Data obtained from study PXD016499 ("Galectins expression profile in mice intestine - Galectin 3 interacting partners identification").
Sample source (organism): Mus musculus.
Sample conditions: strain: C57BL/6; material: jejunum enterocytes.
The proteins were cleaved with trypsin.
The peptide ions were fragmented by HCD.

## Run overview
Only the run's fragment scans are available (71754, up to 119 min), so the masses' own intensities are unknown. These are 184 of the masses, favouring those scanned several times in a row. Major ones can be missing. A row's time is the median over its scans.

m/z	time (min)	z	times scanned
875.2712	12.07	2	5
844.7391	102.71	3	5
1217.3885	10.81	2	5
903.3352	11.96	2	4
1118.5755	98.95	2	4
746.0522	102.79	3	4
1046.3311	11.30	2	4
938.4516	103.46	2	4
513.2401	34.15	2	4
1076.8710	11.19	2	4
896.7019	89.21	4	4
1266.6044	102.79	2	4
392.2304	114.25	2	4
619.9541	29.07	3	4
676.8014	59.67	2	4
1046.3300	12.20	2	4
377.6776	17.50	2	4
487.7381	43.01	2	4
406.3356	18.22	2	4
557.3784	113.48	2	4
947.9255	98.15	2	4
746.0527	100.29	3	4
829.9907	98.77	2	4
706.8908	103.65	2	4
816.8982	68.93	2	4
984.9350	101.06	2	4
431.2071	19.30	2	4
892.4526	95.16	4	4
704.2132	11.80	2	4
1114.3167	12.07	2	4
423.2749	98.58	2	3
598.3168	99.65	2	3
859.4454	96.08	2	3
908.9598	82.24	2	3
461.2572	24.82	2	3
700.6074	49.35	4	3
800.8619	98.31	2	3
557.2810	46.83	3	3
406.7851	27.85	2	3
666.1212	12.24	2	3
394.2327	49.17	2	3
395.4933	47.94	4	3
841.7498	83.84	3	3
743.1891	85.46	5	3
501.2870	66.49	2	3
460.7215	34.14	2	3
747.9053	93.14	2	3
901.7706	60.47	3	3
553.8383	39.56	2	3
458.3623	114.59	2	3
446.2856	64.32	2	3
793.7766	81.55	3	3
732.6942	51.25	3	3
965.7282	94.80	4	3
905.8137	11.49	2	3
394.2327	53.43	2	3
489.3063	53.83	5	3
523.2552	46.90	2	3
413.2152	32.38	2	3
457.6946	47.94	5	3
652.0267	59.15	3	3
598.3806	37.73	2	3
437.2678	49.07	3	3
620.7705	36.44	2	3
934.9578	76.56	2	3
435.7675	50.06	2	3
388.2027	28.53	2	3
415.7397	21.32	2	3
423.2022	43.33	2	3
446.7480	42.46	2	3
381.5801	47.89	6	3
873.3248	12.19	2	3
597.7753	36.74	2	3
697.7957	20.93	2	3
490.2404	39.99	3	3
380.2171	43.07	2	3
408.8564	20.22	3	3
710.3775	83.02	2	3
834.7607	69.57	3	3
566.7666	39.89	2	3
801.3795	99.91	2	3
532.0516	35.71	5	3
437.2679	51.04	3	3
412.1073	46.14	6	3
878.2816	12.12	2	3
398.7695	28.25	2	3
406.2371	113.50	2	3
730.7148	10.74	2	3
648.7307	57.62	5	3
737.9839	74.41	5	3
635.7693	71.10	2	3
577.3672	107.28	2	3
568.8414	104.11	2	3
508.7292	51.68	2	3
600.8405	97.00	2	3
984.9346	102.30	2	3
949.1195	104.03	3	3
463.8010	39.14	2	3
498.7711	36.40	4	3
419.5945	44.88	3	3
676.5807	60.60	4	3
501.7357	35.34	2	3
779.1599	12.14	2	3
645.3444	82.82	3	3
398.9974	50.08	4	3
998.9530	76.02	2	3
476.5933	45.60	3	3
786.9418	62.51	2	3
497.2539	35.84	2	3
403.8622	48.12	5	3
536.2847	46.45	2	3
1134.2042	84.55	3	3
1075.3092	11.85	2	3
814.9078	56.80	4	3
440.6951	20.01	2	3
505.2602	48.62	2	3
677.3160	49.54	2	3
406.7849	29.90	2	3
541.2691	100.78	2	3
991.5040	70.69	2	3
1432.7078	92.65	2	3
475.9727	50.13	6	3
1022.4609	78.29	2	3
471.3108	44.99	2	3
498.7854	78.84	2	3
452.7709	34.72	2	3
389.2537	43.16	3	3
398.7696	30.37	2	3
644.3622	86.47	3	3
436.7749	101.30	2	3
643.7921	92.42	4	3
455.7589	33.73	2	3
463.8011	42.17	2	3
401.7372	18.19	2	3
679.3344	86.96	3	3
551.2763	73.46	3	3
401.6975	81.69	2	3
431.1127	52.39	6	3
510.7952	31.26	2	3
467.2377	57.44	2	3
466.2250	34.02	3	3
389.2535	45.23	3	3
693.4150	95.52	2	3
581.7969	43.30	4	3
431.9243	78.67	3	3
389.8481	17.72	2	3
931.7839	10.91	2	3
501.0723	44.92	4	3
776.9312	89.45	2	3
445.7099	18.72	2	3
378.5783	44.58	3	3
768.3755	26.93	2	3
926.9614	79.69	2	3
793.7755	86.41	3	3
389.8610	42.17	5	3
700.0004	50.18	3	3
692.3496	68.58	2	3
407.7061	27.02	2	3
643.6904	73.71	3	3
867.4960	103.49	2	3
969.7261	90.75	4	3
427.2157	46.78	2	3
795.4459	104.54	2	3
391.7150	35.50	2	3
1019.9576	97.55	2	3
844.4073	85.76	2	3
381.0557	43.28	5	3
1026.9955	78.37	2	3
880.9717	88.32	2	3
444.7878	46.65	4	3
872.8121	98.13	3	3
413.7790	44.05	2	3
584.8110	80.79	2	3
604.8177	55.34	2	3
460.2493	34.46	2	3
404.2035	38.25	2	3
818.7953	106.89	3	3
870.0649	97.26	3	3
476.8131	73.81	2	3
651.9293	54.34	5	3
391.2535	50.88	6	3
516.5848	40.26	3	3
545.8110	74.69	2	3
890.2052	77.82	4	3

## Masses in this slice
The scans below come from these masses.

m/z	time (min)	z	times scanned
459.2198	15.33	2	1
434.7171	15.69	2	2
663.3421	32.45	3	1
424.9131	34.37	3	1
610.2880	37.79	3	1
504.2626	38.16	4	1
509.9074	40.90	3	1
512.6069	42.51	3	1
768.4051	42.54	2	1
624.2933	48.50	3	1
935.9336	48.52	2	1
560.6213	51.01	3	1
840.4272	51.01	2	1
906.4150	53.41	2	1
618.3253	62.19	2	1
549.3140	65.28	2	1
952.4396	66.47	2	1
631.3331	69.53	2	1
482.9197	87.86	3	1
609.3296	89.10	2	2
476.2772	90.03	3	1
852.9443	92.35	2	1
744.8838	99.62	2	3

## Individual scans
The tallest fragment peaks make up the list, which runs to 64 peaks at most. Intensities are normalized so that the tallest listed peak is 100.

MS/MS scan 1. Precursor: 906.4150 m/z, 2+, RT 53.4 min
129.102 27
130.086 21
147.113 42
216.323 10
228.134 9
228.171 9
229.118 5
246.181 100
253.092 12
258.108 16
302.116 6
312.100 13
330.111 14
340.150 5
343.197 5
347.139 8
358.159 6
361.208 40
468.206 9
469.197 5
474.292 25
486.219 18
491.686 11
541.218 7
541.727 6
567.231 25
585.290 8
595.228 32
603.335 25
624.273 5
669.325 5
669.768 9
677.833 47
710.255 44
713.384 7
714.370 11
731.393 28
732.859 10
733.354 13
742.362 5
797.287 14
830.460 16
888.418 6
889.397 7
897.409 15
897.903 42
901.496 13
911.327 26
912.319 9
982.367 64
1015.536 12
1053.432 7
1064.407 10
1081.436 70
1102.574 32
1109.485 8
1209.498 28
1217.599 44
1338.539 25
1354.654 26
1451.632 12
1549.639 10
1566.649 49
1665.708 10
Interpretation: C[+57.0215]SVQ[-17.0265]HDSNAVQELDVK, probability 70%; alternatively something else, probability 30%
Ion assignments:
246.181  y2
1081.436  b10
982.367  b9
1566.649  b14
677.833  y12(2+)
1217.599  y11
710.255  b6
147.113  y1
897.903  prec-17(2+)
361.208  y3
1102.574  y10
595.228  b5
1209.498  b11
731.393  y6
129.102  y1-18
911.327  b8
1354.654  y12
1338.539  b12
474.292  y4
603.335  y5
567.231  a5
130.086  y1-17
486.219  internal-QELD
830.460  y7
258.108  internal-QE
897.409  prec-18(2+)
797.287  b7
901.496  y8
733.354  y13(2+)
1451.632  b13
253.092  internal-HD
1015.536  y9
714.370  y6-17
491.686  b9(2+)
1665.708  b15
1064.407  b10-17
669.768  b12(2+)
228.134  internal-VQ
228.171  y2-18
347.139  b3
541.218  b10(2+)
713.384  y6-18
358.159  internal-ELD
343.197  y3-18
669.325  y12-17(2+)
229.118  internal-LD
340.150  internal-ELD-18

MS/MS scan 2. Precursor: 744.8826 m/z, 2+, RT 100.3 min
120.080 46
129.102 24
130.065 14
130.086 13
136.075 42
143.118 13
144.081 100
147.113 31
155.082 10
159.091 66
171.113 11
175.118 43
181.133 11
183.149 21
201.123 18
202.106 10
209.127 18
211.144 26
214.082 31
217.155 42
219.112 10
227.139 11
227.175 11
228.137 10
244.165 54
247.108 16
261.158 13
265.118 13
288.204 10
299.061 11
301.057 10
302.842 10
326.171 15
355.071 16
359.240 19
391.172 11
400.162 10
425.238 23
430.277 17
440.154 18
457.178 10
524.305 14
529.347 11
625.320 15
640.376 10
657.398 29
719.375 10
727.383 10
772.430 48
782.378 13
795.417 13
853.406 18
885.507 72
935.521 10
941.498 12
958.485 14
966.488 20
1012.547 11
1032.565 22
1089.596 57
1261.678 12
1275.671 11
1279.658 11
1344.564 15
Interpretation: [+42.0106]-GNWGFLDQVAALR, probability 80%; alternatively something else, probability 20%
Ion assignments:
885.507  y8
159.091  W immonium
1089.596  y10
772.430  y7
120.080  F immonium
175.118  y1
214.082  b2
657.398  y6
1032.565  y9
359.240  y3
440.154  b4-17
430.277  y4
391.172  internal-WGF
529.347  y5
1275.671  y11
288.204  y2
400.162  b3
640.376  y6-17
457.178  b4

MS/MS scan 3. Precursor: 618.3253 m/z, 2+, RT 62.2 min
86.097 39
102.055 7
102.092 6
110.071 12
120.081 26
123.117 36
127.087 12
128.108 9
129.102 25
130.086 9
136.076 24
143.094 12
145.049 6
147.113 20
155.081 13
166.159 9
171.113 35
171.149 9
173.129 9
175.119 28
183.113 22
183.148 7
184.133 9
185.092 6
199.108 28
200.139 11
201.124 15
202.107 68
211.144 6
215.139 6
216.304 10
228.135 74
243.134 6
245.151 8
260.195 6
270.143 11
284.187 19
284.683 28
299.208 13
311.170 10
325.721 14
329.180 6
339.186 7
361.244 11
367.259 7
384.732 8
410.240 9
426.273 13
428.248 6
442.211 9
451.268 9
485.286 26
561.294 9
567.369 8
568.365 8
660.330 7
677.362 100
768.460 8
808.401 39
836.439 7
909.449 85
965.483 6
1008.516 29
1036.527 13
Interpretation: AGVVTMPEYLR, probability 99%
Ion assignments:
677.362  y5
909.449  y7
228.135  b3
808.401  y6
86.097  L/I immonium
1008.516  y8
175.119  y1
136.076  Y immonium
183.113  internal-VT-18
201.124  internal-VT
200.139  a3
451.268  y3
410.240  b5-18
173.129  internal-VT-28
660.330  y5-17
339.186  y5(2+)
102.055  E immonium
428.248  b5

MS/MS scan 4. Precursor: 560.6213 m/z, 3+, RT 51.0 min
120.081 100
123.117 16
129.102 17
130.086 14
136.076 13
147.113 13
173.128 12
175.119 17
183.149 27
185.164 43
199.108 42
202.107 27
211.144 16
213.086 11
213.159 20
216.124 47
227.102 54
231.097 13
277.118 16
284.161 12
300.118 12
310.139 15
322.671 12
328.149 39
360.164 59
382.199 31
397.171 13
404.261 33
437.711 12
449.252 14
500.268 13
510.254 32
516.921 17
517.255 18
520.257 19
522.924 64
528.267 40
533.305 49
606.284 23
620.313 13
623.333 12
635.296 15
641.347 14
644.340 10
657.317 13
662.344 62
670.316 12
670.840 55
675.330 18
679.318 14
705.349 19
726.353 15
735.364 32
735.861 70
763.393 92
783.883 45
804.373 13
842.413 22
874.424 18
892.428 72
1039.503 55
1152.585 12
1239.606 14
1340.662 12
Interpretation: LPETSLFETEETRK, probability 99%
Ion assignments:
120.081  F immonium
763.393  y6
892.428  y7
522.924  y13(3+)
662.344  y5
1039.503  y8
670.840  y11(2+)
227.102  internal-PE
533.305  y4
783.883  y13(2+)
199.108  internal-PE-28
528.267  b5
328.149  internal-PET
404.261  y3
510.254  b5-18
735.364  y12(2+)
382.199  y6(2+)
183.149  a2
520.257  y8(2+)
874.424  y7-18
675.330  internal-PETSLF
129.102  y1-18
277.118  internal-FE
211.144  b2
310.139  internal-PET-18
726.353  y12-18(2+)
130.086  y1-17
641.347  b6
1239.606  y10
500.268  a5
147.113  y1
231.097  internal-ET
620.313  y10(2+)
1340.662  y11
1152.585  y9
623.333  b6-18
437.711  y7-18(2+)
322.671  y5-18(2+)
213.086  internal-ET-18
644.340  y5-18

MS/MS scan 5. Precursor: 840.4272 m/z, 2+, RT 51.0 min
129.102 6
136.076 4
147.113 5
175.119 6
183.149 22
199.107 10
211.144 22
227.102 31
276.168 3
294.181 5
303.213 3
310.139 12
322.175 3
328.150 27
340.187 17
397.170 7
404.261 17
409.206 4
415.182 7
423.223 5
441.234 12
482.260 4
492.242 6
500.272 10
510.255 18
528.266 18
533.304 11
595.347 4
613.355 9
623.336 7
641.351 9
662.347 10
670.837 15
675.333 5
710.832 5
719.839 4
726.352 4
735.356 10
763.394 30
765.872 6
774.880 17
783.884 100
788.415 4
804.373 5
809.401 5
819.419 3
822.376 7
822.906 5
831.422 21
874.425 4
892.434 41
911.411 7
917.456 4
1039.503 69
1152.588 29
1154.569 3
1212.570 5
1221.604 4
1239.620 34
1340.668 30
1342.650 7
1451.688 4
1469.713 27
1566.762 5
The same neutral mass as scan 4, at another charge and at about the same time. Recurring here: that scan's y7, y8, y9, y10, y11, y11(2+), y12(2+) and y13(2+).
Interpretation: LPETSLFETEETRK, probability 99%
Ion assignments:
783.884  y13(2+)
1039.503  y8
892.434  y7
1239.620  y10
227.102  internal-PE
763.394  y6
1340.668  y11
1152.588  y9
328.150  internal-PET
1469.713  y12
183.149  a2
211.144  b2
831.422  prec-18(2+)
510.255  b5-18
528.266  b5
774.880  y13-18(2+)
404.261  y3
340.187  b3
670.837  y11(2+)
310.139  internal-PET-18
441.234  b4
533.304  y4
735.356  y12(2+)
199.107  internal-PE-28
500.272  a5
662.347  y5
641.351  b6
613.355  a6
415.182  internal-PETS
623.336  b6-18
129.102  y1-18
675.333  internal-PETSLF
1566.762  y13
147.113  y1
423.223  b4-18
1451.688  y12-18
726.352  y12-18(2+)
874.425  y7-18
788.415  b7
917.456  b8
1221.604  y10-18
322.175  b3-18
303.213  y2

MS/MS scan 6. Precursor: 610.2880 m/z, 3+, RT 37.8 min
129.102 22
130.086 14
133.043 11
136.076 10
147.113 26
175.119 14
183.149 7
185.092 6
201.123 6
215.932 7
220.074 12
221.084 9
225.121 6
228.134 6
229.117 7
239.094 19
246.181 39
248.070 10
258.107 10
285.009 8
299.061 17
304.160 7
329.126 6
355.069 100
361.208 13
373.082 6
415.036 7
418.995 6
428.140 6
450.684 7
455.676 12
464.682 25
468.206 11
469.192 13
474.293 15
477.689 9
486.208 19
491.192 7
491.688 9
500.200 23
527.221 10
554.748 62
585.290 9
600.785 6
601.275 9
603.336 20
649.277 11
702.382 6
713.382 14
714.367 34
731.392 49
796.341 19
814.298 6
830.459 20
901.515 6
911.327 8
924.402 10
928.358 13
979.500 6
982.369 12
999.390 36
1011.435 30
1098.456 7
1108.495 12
Interpretation: C[+57.0215]SVQHDSNAVQELDVK, probability 99%
Ion assignments:
731.392  y6
246.181  y2
999.390  b9
714.367  y6-17
147.113  y1
464.682  b8(2+)
500.200  b9(2+)
129.102  y1-18
830.459  y7
603.336  y5
474.293  y4
713.382  y6-18
130.086  y1-17
361.208  y3
928.358  b8
220.074  a2
455.676  b8-18(2+)
982.369  b9-17
133.043  a1
258.107  internal-QE
248.070  b2
491.688  b9-17(2+)
911.327  b8-17
1098.456  b10
229.117  internal-LD
491.192  b9-18(2+)
600.785  y11-17(2+)
201.123  internal-LD-28
228.134  internal-VQ
329.126  b3-18

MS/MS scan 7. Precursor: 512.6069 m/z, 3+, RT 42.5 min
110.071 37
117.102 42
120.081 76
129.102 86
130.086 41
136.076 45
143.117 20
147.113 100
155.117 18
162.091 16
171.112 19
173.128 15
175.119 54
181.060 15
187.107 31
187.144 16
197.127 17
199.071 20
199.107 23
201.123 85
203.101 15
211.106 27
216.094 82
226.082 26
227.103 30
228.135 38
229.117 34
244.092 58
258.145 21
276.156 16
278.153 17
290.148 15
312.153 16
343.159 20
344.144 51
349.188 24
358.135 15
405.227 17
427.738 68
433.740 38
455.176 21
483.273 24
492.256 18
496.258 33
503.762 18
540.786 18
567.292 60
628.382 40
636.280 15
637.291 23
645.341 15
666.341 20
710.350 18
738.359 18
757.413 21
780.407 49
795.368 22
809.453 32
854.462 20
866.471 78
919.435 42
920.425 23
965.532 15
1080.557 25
Interpretation: VQDIDVGPTHVVEK, probability 99%
Ion assignments:
147.113  y1
129.102  y1-18
866.471  y8
344.144  internal-DID
130.086  y1-17
228.135  b2
433.740  y8(2+)
110.071  H immonium
809.453  y7
211.106  b2-17
1080.557  y10
483.273  y9(2+)
258.145  y2-18
343.159  b3
710.350  y13-17(2+)
540.786  y10(2+)
405.227  y7(2+)
276.156  y2
965.532  y9

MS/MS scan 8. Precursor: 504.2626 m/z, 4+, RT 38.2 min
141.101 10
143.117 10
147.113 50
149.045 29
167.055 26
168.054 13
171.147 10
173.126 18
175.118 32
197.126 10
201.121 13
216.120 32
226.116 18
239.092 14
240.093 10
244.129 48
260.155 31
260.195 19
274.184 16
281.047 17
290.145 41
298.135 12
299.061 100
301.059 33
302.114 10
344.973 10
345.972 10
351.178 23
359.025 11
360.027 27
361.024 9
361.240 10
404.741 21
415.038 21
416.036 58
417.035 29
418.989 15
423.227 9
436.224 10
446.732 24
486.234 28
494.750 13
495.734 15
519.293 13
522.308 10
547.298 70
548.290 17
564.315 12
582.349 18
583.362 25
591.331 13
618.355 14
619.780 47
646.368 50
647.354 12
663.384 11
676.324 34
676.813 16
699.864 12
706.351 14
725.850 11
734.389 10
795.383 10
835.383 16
Interpretation: [+26.0157]-QGRPVVIC[+57.0215]DKEDTETIK, probability 40%; alternatively something else, probability 60%
Ion assignments:
547.298  b5-17
147.113  y1
646.368  b6-17
619.780  y10(2+)
676.324  y11(2+)
351.178  b3-17
260.195  y2
835.383  y7
706.351  y6
591.331  y5
564.315  b5
663.384  b6
725.850  y12(2+)
361.240  y3

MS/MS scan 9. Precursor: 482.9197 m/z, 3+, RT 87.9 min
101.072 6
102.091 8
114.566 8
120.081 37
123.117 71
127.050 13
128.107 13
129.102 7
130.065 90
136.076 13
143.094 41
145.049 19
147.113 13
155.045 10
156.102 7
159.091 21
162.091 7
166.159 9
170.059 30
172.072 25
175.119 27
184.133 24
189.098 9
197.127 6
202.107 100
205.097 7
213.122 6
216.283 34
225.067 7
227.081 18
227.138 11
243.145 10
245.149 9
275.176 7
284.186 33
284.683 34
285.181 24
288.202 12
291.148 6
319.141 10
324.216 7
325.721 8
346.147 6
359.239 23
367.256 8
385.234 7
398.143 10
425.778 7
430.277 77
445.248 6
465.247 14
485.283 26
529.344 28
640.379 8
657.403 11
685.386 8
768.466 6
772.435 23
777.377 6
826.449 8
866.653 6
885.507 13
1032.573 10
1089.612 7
Interpretation: GNWGFLDQVAALR, probability 99%
Ion assignments:
430.277  y4
120.081  F immonium
529.344  y5
175.119  y1
172.072  b2
359.239  y3
772.435  y7
159.091  W immonium
885.507  y8
288.202  y2
657.403  y6
155.045  b2-17
1032.573  y9
398.143  b4-17
640.379  y6-17
1089.612  y10
101.072  Q immonium

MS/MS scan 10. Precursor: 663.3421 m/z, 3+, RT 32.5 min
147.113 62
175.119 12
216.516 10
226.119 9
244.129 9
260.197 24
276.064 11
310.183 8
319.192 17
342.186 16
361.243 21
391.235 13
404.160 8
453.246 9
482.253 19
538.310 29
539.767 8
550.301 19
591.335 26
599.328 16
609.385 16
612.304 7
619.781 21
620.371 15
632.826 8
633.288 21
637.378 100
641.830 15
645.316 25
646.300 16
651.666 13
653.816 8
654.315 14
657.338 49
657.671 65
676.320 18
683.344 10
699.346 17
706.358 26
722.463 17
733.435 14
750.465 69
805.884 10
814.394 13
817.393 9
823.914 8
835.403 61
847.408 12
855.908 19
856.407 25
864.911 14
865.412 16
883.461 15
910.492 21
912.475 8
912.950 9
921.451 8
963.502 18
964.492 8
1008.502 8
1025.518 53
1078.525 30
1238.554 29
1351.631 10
Interpretation: QGRPVVIC[+57.0215]DKEDTETIK, probability 99%
Ion assignments:
637.378  b6
750.465  b7
657.671  prec-17(3+)
147.113  y1
835.403  y7
1025.518  b9
657.338  prec-18(3+)
1078.525  y9
1238.554  y10
538.310  b5
706.358  y6
591.335  y5
856.407  b15-17(2+)
260.197  y2
361.243  y3
619.781  y10(2+)
910.492  b8
482.253  y8(2+)
855.908  b15-18(2+)
676.320  y11(2+)
963.502  y8
699.346  b12(2+)
319.192  b6(2+)
722.463  a7
865.412  b15(2+)+i
342.186  b3
609.385  a6
641.830  b11(2+)
733.435  b7-17
864.911  b15(2+)
814.394  b14(2+)
276.064  internal-C[+57.0215]D
1351.631  y11
805.884  b14-17(2+)
912.950  b16-17(2+)
817.393  y7-18
244.129  internal-DK
404.160  internal-C[+57.0215]DK
632.826  b11-18(2+)
823.914  y14(2+)
921.451  b16(2+)
1008.502  b9-17
539.767  y9(2+)
310.183  b6-18(2+)

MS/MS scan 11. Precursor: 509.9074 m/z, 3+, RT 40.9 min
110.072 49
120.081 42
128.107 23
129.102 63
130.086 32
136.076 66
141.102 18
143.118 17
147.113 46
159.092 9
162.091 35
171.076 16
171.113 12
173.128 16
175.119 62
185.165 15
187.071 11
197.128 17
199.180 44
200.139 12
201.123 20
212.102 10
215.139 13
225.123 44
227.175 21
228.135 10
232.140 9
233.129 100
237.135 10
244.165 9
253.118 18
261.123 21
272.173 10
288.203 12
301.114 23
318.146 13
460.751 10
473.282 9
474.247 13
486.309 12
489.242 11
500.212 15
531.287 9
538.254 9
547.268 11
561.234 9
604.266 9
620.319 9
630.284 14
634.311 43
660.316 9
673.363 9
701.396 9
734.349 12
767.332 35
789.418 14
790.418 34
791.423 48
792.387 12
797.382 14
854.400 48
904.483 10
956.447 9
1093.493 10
Interpretation: [+26.0157]-AYGENIGYSEKDR, probability 85%; alternatively something else, probability 15%
Ion assignments:
233.129  a2
136.076  Y immonium
175.119  y1
854.400  y7
634.311  y5
301.114  internal-GEN
261.123  b2
797.382  y6
318.146  b3
561.234  b5

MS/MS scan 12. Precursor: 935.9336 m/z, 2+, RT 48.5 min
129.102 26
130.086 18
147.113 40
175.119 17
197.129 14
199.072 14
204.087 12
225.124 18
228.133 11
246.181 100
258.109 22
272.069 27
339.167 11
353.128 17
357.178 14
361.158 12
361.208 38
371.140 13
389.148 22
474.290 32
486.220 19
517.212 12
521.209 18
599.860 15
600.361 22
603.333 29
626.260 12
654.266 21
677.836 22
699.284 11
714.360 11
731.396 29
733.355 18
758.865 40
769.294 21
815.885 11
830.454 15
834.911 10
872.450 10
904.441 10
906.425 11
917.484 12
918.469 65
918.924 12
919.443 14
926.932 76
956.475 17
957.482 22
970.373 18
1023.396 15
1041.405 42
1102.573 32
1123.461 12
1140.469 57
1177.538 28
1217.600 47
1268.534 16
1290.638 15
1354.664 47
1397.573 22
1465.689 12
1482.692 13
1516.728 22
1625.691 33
Compared with scan 6, the neutral mass is about 42.01 Da heavier. Recurring here: scan 6's y1, y2, y3, y4, y5, y6 and y7. Moved by the same mass, divided by the ion's charge: scan 6's b8 to 970.373, b9 to 1041.405, b9(2+) to 521.209, b10 to 1140.469.
Interpretation: [+42.0106]-C[+57.0215]SVQHDSNAVQELDVK, probability 90%
Ion assignments:
246.181  y2
926.932  prec-18(2+)
1140.469  b10
1354.664  y12
1217.600  y11
1041.405  b9
147.113  y1
361.208  y3
1625.691  b14
1102.573  y10
474.290  y4
731.396  y6
603.333  y5
272.069  b2-18
129.102  y1-18
389.148  b3
258.109  internal-QE
1397.573  b12
677.836  y12(2+)
769.294  b6
654.266  b5
486.220  internal-QELD
130.086  y1-17
521.209  b9(2+)
970.373  b8
733.355  y13-17(2+)
1268.534  b11
1023.396  b9-18
830.454  y7
357.178  internal-VQE
371.140  b3-18
517.212  b4
1465.689  y13-17
361.158  a3
626.260  b11-17(2+)
714.360  y6-17
699.284  b12(2+)
339.167  internal-VQE-18
228.133  internal-VQ
834.911  y15(2+)

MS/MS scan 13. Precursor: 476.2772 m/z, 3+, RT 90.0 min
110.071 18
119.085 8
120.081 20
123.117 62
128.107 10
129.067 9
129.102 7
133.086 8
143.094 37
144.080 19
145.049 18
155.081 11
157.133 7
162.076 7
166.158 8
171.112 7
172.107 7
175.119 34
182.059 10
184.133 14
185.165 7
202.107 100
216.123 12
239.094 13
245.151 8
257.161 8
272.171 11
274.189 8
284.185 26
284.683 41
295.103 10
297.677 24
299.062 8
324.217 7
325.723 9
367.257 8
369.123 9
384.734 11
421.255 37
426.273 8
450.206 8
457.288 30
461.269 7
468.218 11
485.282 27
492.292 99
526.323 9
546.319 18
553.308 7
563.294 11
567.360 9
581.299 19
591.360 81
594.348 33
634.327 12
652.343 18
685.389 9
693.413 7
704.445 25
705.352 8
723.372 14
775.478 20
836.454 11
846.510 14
Interpretation: AGAGGPGLAALVAFVR, probability 99%
Ion assignments:
492.292  y4
591.360  y5
421.255  y3
175.119  y1
704.445  y6
120.081  F immonium
775.478  y7
581.299  b8
652.343  b9
723.372  b10
846.510  y8
634.327  b9-18
563.294  b8-18
836.454  b11
468.218  b7
129.067  b2
274.189  y2
450.206  b7-18
257.161  y2-17
172.107  a3
553.308  a8

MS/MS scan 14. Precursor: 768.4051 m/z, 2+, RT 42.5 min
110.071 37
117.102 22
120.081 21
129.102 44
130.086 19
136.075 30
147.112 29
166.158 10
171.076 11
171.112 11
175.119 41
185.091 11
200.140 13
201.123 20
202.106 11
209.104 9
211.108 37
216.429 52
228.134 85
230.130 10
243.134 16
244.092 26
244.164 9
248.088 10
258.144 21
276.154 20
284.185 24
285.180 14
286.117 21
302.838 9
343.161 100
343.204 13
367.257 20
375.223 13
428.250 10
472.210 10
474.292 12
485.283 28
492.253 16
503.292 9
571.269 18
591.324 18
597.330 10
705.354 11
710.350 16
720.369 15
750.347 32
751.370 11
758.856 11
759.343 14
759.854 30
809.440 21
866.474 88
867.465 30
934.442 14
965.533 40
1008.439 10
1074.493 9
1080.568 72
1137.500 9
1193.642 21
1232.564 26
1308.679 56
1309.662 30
Same neutral mass as scan 7, at another charge and at about the same time. Shared peaks include that scan's b2, b3, y1, y2, y7, y8, y9 and y10.
Interpretation: VQDIDVGPTHVVEK, probability 99%
Ion assignments:
343.161  b3
866.474  y8
228.134  b2
1080.568  y10
1308.679  y12
129.102  y1-18
965.533  y9
211.108  b2-17
110.071  H immonium
147.112  y1
244.092  internal-QD
809.440  y7
258.144  y2-18
1193.642  y11
276.154  y2
130.086  y1-17
571.269  b5
710.350  y13-17(2+)
200.140  a2
375.223  y3
474.292  y4
597.330  y11(2+)

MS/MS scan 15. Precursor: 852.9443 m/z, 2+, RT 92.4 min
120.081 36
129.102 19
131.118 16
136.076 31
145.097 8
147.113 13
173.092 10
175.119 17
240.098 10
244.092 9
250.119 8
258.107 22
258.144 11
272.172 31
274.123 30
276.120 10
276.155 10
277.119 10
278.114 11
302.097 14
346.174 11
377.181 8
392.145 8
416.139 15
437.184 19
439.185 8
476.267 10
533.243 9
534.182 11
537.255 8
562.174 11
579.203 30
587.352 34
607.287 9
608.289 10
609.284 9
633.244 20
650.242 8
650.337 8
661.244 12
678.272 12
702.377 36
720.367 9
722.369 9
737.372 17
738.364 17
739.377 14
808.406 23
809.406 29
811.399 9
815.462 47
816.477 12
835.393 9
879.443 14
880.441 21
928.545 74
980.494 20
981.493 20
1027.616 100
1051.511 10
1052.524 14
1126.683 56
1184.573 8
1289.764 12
Interpretation: DGENYVVLLDTTLPR, probability 99%
Ion assignments:
1027.616  y9
928.545  y8
1126.683  y10
815.462  y7
702.377  y6
587.352  y5
272.172  y2
136.076  Y immonium
579.203  b5
175.119  y1
416.139  b4
302.097  b3
678.272  b6
661.244  b6-17
278.114  internal-NY
562.174  b5-17
244.092  internal-EN
377.181  internal-NYV
250.119  internal-NY-28

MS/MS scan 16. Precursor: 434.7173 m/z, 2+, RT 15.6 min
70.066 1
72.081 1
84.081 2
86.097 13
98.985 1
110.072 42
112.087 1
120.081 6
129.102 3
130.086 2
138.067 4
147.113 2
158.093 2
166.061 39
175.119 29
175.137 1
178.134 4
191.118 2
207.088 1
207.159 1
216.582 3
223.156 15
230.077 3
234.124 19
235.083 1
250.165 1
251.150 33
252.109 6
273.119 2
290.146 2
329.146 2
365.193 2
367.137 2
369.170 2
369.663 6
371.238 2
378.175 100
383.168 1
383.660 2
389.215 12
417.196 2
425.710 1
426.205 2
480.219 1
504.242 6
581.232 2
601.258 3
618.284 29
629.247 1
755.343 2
Interpretation: IHNDVDR, probability 99%
Ion assignments:
378.175  y6(2+)
110.072  H immonium
251.150  b2
175.119  y1
618.284  y5
223.156  a2
86.097  L/I immonium
389.215  y3
504.242  y4
369.663  y6-17(2+)
252.109  internal-HN
230.077  internal-ND
601.258  y5-17
158.093  y1-17
369.170  y6-18(2+)
290.146  y2
365.193  b3
273.119  y2-17
367.137  internal-HND
426.205  prec-17(2+)
329.146  internal-NDV
755.343  y6
112.087  R-17 immonium
425.710  prec-18(2+)
72.081  V immonium
480.219  b4

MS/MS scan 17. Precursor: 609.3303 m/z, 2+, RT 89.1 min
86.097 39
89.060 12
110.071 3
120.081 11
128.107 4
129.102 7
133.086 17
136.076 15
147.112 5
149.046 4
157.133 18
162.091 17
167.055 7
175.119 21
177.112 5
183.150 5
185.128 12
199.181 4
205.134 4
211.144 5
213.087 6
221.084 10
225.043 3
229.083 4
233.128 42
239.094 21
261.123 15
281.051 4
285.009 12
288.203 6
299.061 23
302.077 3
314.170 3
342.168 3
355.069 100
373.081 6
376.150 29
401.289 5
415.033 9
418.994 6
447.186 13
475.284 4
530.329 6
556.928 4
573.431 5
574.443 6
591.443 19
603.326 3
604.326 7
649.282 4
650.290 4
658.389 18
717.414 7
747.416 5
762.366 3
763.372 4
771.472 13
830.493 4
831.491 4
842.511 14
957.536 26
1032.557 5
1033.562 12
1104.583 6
Interpretation: [+26.0157]-YADALQEIIR, probability 85%; alternatively something else, probability 15%
Ion assignments:
233.128  a2
86.097  L/I immonium
376.150  b3
957.536  y8
175.119  y1
658.389  y5
162.091  a1
261.123  b2
136.076  Y immonium
842.511  y7
447.186  b4
771.472  y6
530.329  y4
288.203  y2
401.289  y3

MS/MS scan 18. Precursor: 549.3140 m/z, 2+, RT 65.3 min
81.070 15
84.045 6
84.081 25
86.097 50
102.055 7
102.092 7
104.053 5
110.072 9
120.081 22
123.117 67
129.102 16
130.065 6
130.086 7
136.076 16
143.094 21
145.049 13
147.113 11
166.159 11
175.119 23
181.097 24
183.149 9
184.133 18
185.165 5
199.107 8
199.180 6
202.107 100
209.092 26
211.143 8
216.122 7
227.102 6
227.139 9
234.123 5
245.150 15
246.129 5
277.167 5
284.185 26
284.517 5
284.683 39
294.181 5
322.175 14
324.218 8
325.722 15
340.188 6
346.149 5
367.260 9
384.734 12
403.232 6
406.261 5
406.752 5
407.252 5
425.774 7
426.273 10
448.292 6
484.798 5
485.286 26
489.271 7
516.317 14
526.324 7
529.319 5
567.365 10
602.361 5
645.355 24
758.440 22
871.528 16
Interpretation: [+42.0106]-SPLLEIVER, probability 85%; alternatively something else, probability 15%
Ion assignments:
86.097  L/I immonium
209.092  b2-18
645.355  y5
175.119  y1
758.440  y6
871.528  y7
322.175  b3-18
516.317  y4
199.107  a2
102.055  a1
227.102  b2
84.045  E-18 immonium
403.232  y3
340.188  b3
484.798  y8(2+)

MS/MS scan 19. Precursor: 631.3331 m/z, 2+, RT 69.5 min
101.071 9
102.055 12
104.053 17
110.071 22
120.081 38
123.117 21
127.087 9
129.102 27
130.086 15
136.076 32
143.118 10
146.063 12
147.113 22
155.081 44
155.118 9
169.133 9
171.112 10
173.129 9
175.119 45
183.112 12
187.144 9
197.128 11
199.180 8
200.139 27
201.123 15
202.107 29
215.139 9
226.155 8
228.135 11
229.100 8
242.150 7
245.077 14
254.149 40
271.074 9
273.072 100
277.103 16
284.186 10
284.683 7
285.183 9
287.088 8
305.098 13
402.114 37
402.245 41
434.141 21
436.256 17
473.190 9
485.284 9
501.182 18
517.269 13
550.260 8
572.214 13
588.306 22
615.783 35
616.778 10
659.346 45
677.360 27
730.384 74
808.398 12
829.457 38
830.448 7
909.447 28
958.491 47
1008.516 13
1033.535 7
Against scan 3, this peptide measures about 26.02 Da heavier. Recurring here: scan 3's y1, y5, y6, y7 and y8. Moved by the same mass: scan 3's b3 to 254.149.
Interpretation: [+26.0157]-AGVVTMPEYLR, probability 80%; alternatively something else, probability 20%
Ion assignments:
659.346  y5-18
175.119  y1
155.081  b2
254.149  b3
136.076  Y immonium
909.447  y7
677.360  y5
436.256  b5-18
104.053  M immonium
1008.516  y8
808.398  y6
102.055  E immonium
127.087  a2
226.155  a3

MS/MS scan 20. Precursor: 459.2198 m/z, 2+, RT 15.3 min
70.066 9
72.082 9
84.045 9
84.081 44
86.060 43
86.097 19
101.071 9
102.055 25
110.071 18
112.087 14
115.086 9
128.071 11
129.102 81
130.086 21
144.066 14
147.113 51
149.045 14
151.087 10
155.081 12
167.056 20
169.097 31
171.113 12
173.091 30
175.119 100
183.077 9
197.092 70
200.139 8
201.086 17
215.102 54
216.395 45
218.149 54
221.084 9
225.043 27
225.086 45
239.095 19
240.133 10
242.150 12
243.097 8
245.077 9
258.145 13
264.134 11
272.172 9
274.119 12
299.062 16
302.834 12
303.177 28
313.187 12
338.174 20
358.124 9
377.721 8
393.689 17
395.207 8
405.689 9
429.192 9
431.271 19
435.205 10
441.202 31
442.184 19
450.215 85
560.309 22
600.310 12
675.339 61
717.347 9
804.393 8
Interpretation: [+42.0106]-AEDEKQR, probability 85%; alternatively something else, probability 15%
Ion assignments:
175.119  y1
450.215  prec-18(2+)
675.339  y5
215.102  a2
225.086  b2-18
84.081  K-17 immonium
86.060  a1
303.177  y2
102.055  E immonium
560.309  y4
338.174  y5(2+)
431.271  y3
393.689  y6-18(2+)
112.087  R-17 immonium
101.071  Q immonium
358.124  b3
84.045  E-18 immonium
804.393  y6
243.097  b2

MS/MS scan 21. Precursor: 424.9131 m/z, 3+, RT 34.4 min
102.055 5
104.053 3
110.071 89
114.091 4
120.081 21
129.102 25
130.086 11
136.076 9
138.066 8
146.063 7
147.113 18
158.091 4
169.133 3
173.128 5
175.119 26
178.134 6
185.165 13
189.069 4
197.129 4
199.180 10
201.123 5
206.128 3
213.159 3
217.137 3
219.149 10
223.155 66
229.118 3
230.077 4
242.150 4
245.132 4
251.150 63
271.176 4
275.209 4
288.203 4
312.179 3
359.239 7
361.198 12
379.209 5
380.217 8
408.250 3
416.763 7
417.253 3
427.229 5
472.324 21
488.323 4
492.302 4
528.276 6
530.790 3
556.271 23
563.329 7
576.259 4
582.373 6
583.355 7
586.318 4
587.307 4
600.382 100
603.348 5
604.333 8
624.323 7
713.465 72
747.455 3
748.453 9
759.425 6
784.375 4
Interpretation: VIMGLPHQHLK, probability 90%
Ion assignments:
110.071  H immonium
129.102  y1-18
147.113  y1
185.165  a2
130.086  y1-17
380.217  y6(2+)
759.425  y6
213.159  b2
530.790  y9(2+)
104.053  M immonium

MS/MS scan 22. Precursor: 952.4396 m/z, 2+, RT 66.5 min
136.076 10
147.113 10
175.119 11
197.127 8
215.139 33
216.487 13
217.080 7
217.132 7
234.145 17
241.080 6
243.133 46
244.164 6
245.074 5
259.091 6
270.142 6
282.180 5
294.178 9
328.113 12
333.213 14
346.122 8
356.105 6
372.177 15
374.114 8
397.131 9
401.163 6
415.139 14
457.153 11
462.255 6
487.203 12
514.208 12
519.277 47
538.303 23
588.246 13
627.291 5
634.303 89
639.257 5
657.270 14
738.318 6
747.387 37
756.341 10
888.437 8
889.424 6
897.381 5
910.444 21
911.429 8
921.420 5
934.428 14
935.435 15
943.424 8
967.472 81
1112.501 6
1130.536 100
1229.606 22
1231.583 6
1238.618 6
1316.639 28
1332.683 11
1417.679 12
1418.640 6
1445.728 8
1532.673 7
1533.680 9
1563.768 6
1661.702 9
Interpretation: LEEDTSVYGYLN[+0.9840]GEVSK, probability 90%
Ion assignments:
1130.536  y10
634.303  y6
967.472  y9
519.277  y5
243.133  b2
747.387  y7
215.139  a2
1316.639  y12
1229.606  y11
910.444  y8
234.145  y2
372.177  b3
657.270  b6-18
333.213  y3
588.246  b5
1417.679  y13
328.113  internal-EDT-18
487.203  b4
147.113  y1
136.076  Y immonium
756.341  b7-18
346.122  internal-EDT
217.080  internal-DT
259.091  internal-EE
241.080  internal-EE-18
462.255  y4

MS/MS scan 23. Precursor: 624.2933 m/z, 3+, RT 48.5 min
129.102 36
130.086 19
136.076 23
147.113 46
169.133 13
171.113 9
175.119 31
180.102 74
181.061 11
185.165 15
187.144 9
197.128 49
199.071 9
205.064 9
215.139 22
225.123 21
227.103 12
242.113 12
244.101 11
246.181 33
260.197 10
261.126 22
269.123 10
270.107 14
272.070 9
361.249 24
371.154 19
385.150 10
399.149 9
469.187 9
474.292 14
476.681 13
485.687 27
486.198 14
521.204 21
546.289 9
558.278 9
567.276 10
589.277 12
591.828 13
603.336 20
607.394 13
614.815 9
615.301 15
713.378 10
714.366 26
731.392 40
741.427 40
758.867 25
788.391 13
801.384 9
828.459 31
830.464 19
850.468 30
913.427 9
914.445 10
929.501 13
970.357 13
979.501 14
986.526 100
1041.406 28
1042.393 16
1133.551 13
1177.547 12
The same neutral mass as scan 12, at another charge and at about the same time. Recurring here: that scan's b9, b9(2+), y1, y2, y4, y5, y6 and y7.
Interpretation: [+42.0106]-C[+57.0215]SVQHDSNAVQELDVK, probability 85%; alternatively something else, probability 15%
Ion assignments:
147.113  y1
731.392  y6
129.102  y1-18
246.181  y2
1041.406  b9
485.687  b8(2+)
714.366  y6-17
521.204  b9(2+)
603.336  y5
830.464  y7
130.086  y1-17
474.292  y4
476.681  b8-18(2+)
713.378  y6-18
385.150  b6(2+)
272.070  b2-18

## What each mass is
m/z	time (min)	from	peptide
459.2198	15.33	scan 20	[+42.0106]-AEDEKQR
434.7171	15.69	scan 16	IHNDVDR
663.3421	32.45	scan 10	QGRPVVIC[+57.0215]DKEDTETIK
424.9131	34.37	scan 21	VIMGLPHQHLK
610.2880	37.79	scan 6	C[+57.0215]SVQHDSNAVQELDVK
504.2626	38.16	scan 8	[+26.0157]-QGRPVVIC[+57.0215]DKEDTETIK (only a guess)
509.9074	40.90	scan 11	[+26.0157]-AYGENIGYSEKDR
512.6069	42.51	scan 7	VQDIDVGPTHVVEK
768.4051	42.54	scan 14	VQDIDVGPTHVVEK
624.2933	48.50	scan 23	[+42.0106]-C[+57.0215]SVQHDSNAVQELDVK
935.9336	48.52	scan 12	[+42.0106]-C[+57.0215]SVQHDSNAVQELDVK
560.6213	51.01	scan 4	LPETSLFETEETRK
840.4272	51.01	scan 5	LPETSLFETEETRK
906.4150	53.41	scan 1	C[+57.0215]SVQ[-17.0265]HDSNAVQELDVK (uncertain)
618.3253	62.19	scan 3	AGVVTMPEYLR
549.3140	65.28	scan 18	[+42.0106]-SPLLEIVER
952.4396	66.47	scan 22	LEEDTSVYGYLN[+0.9840]GEVSK
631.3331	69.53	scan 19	[+26.0157]-AGVVTMPEYLR (uncertain)
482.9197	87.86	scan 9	GNWGFLDQVAALR
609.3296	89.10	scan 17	[+26.0157]-YADALQEIIR
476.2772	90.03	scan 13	AGAGGPGLAALVAFVR
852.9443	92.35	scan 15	DGENYVVLLDTTLPR
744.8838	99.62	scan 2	[+42.0106]-GNWGFLDQVAALR (uncertain)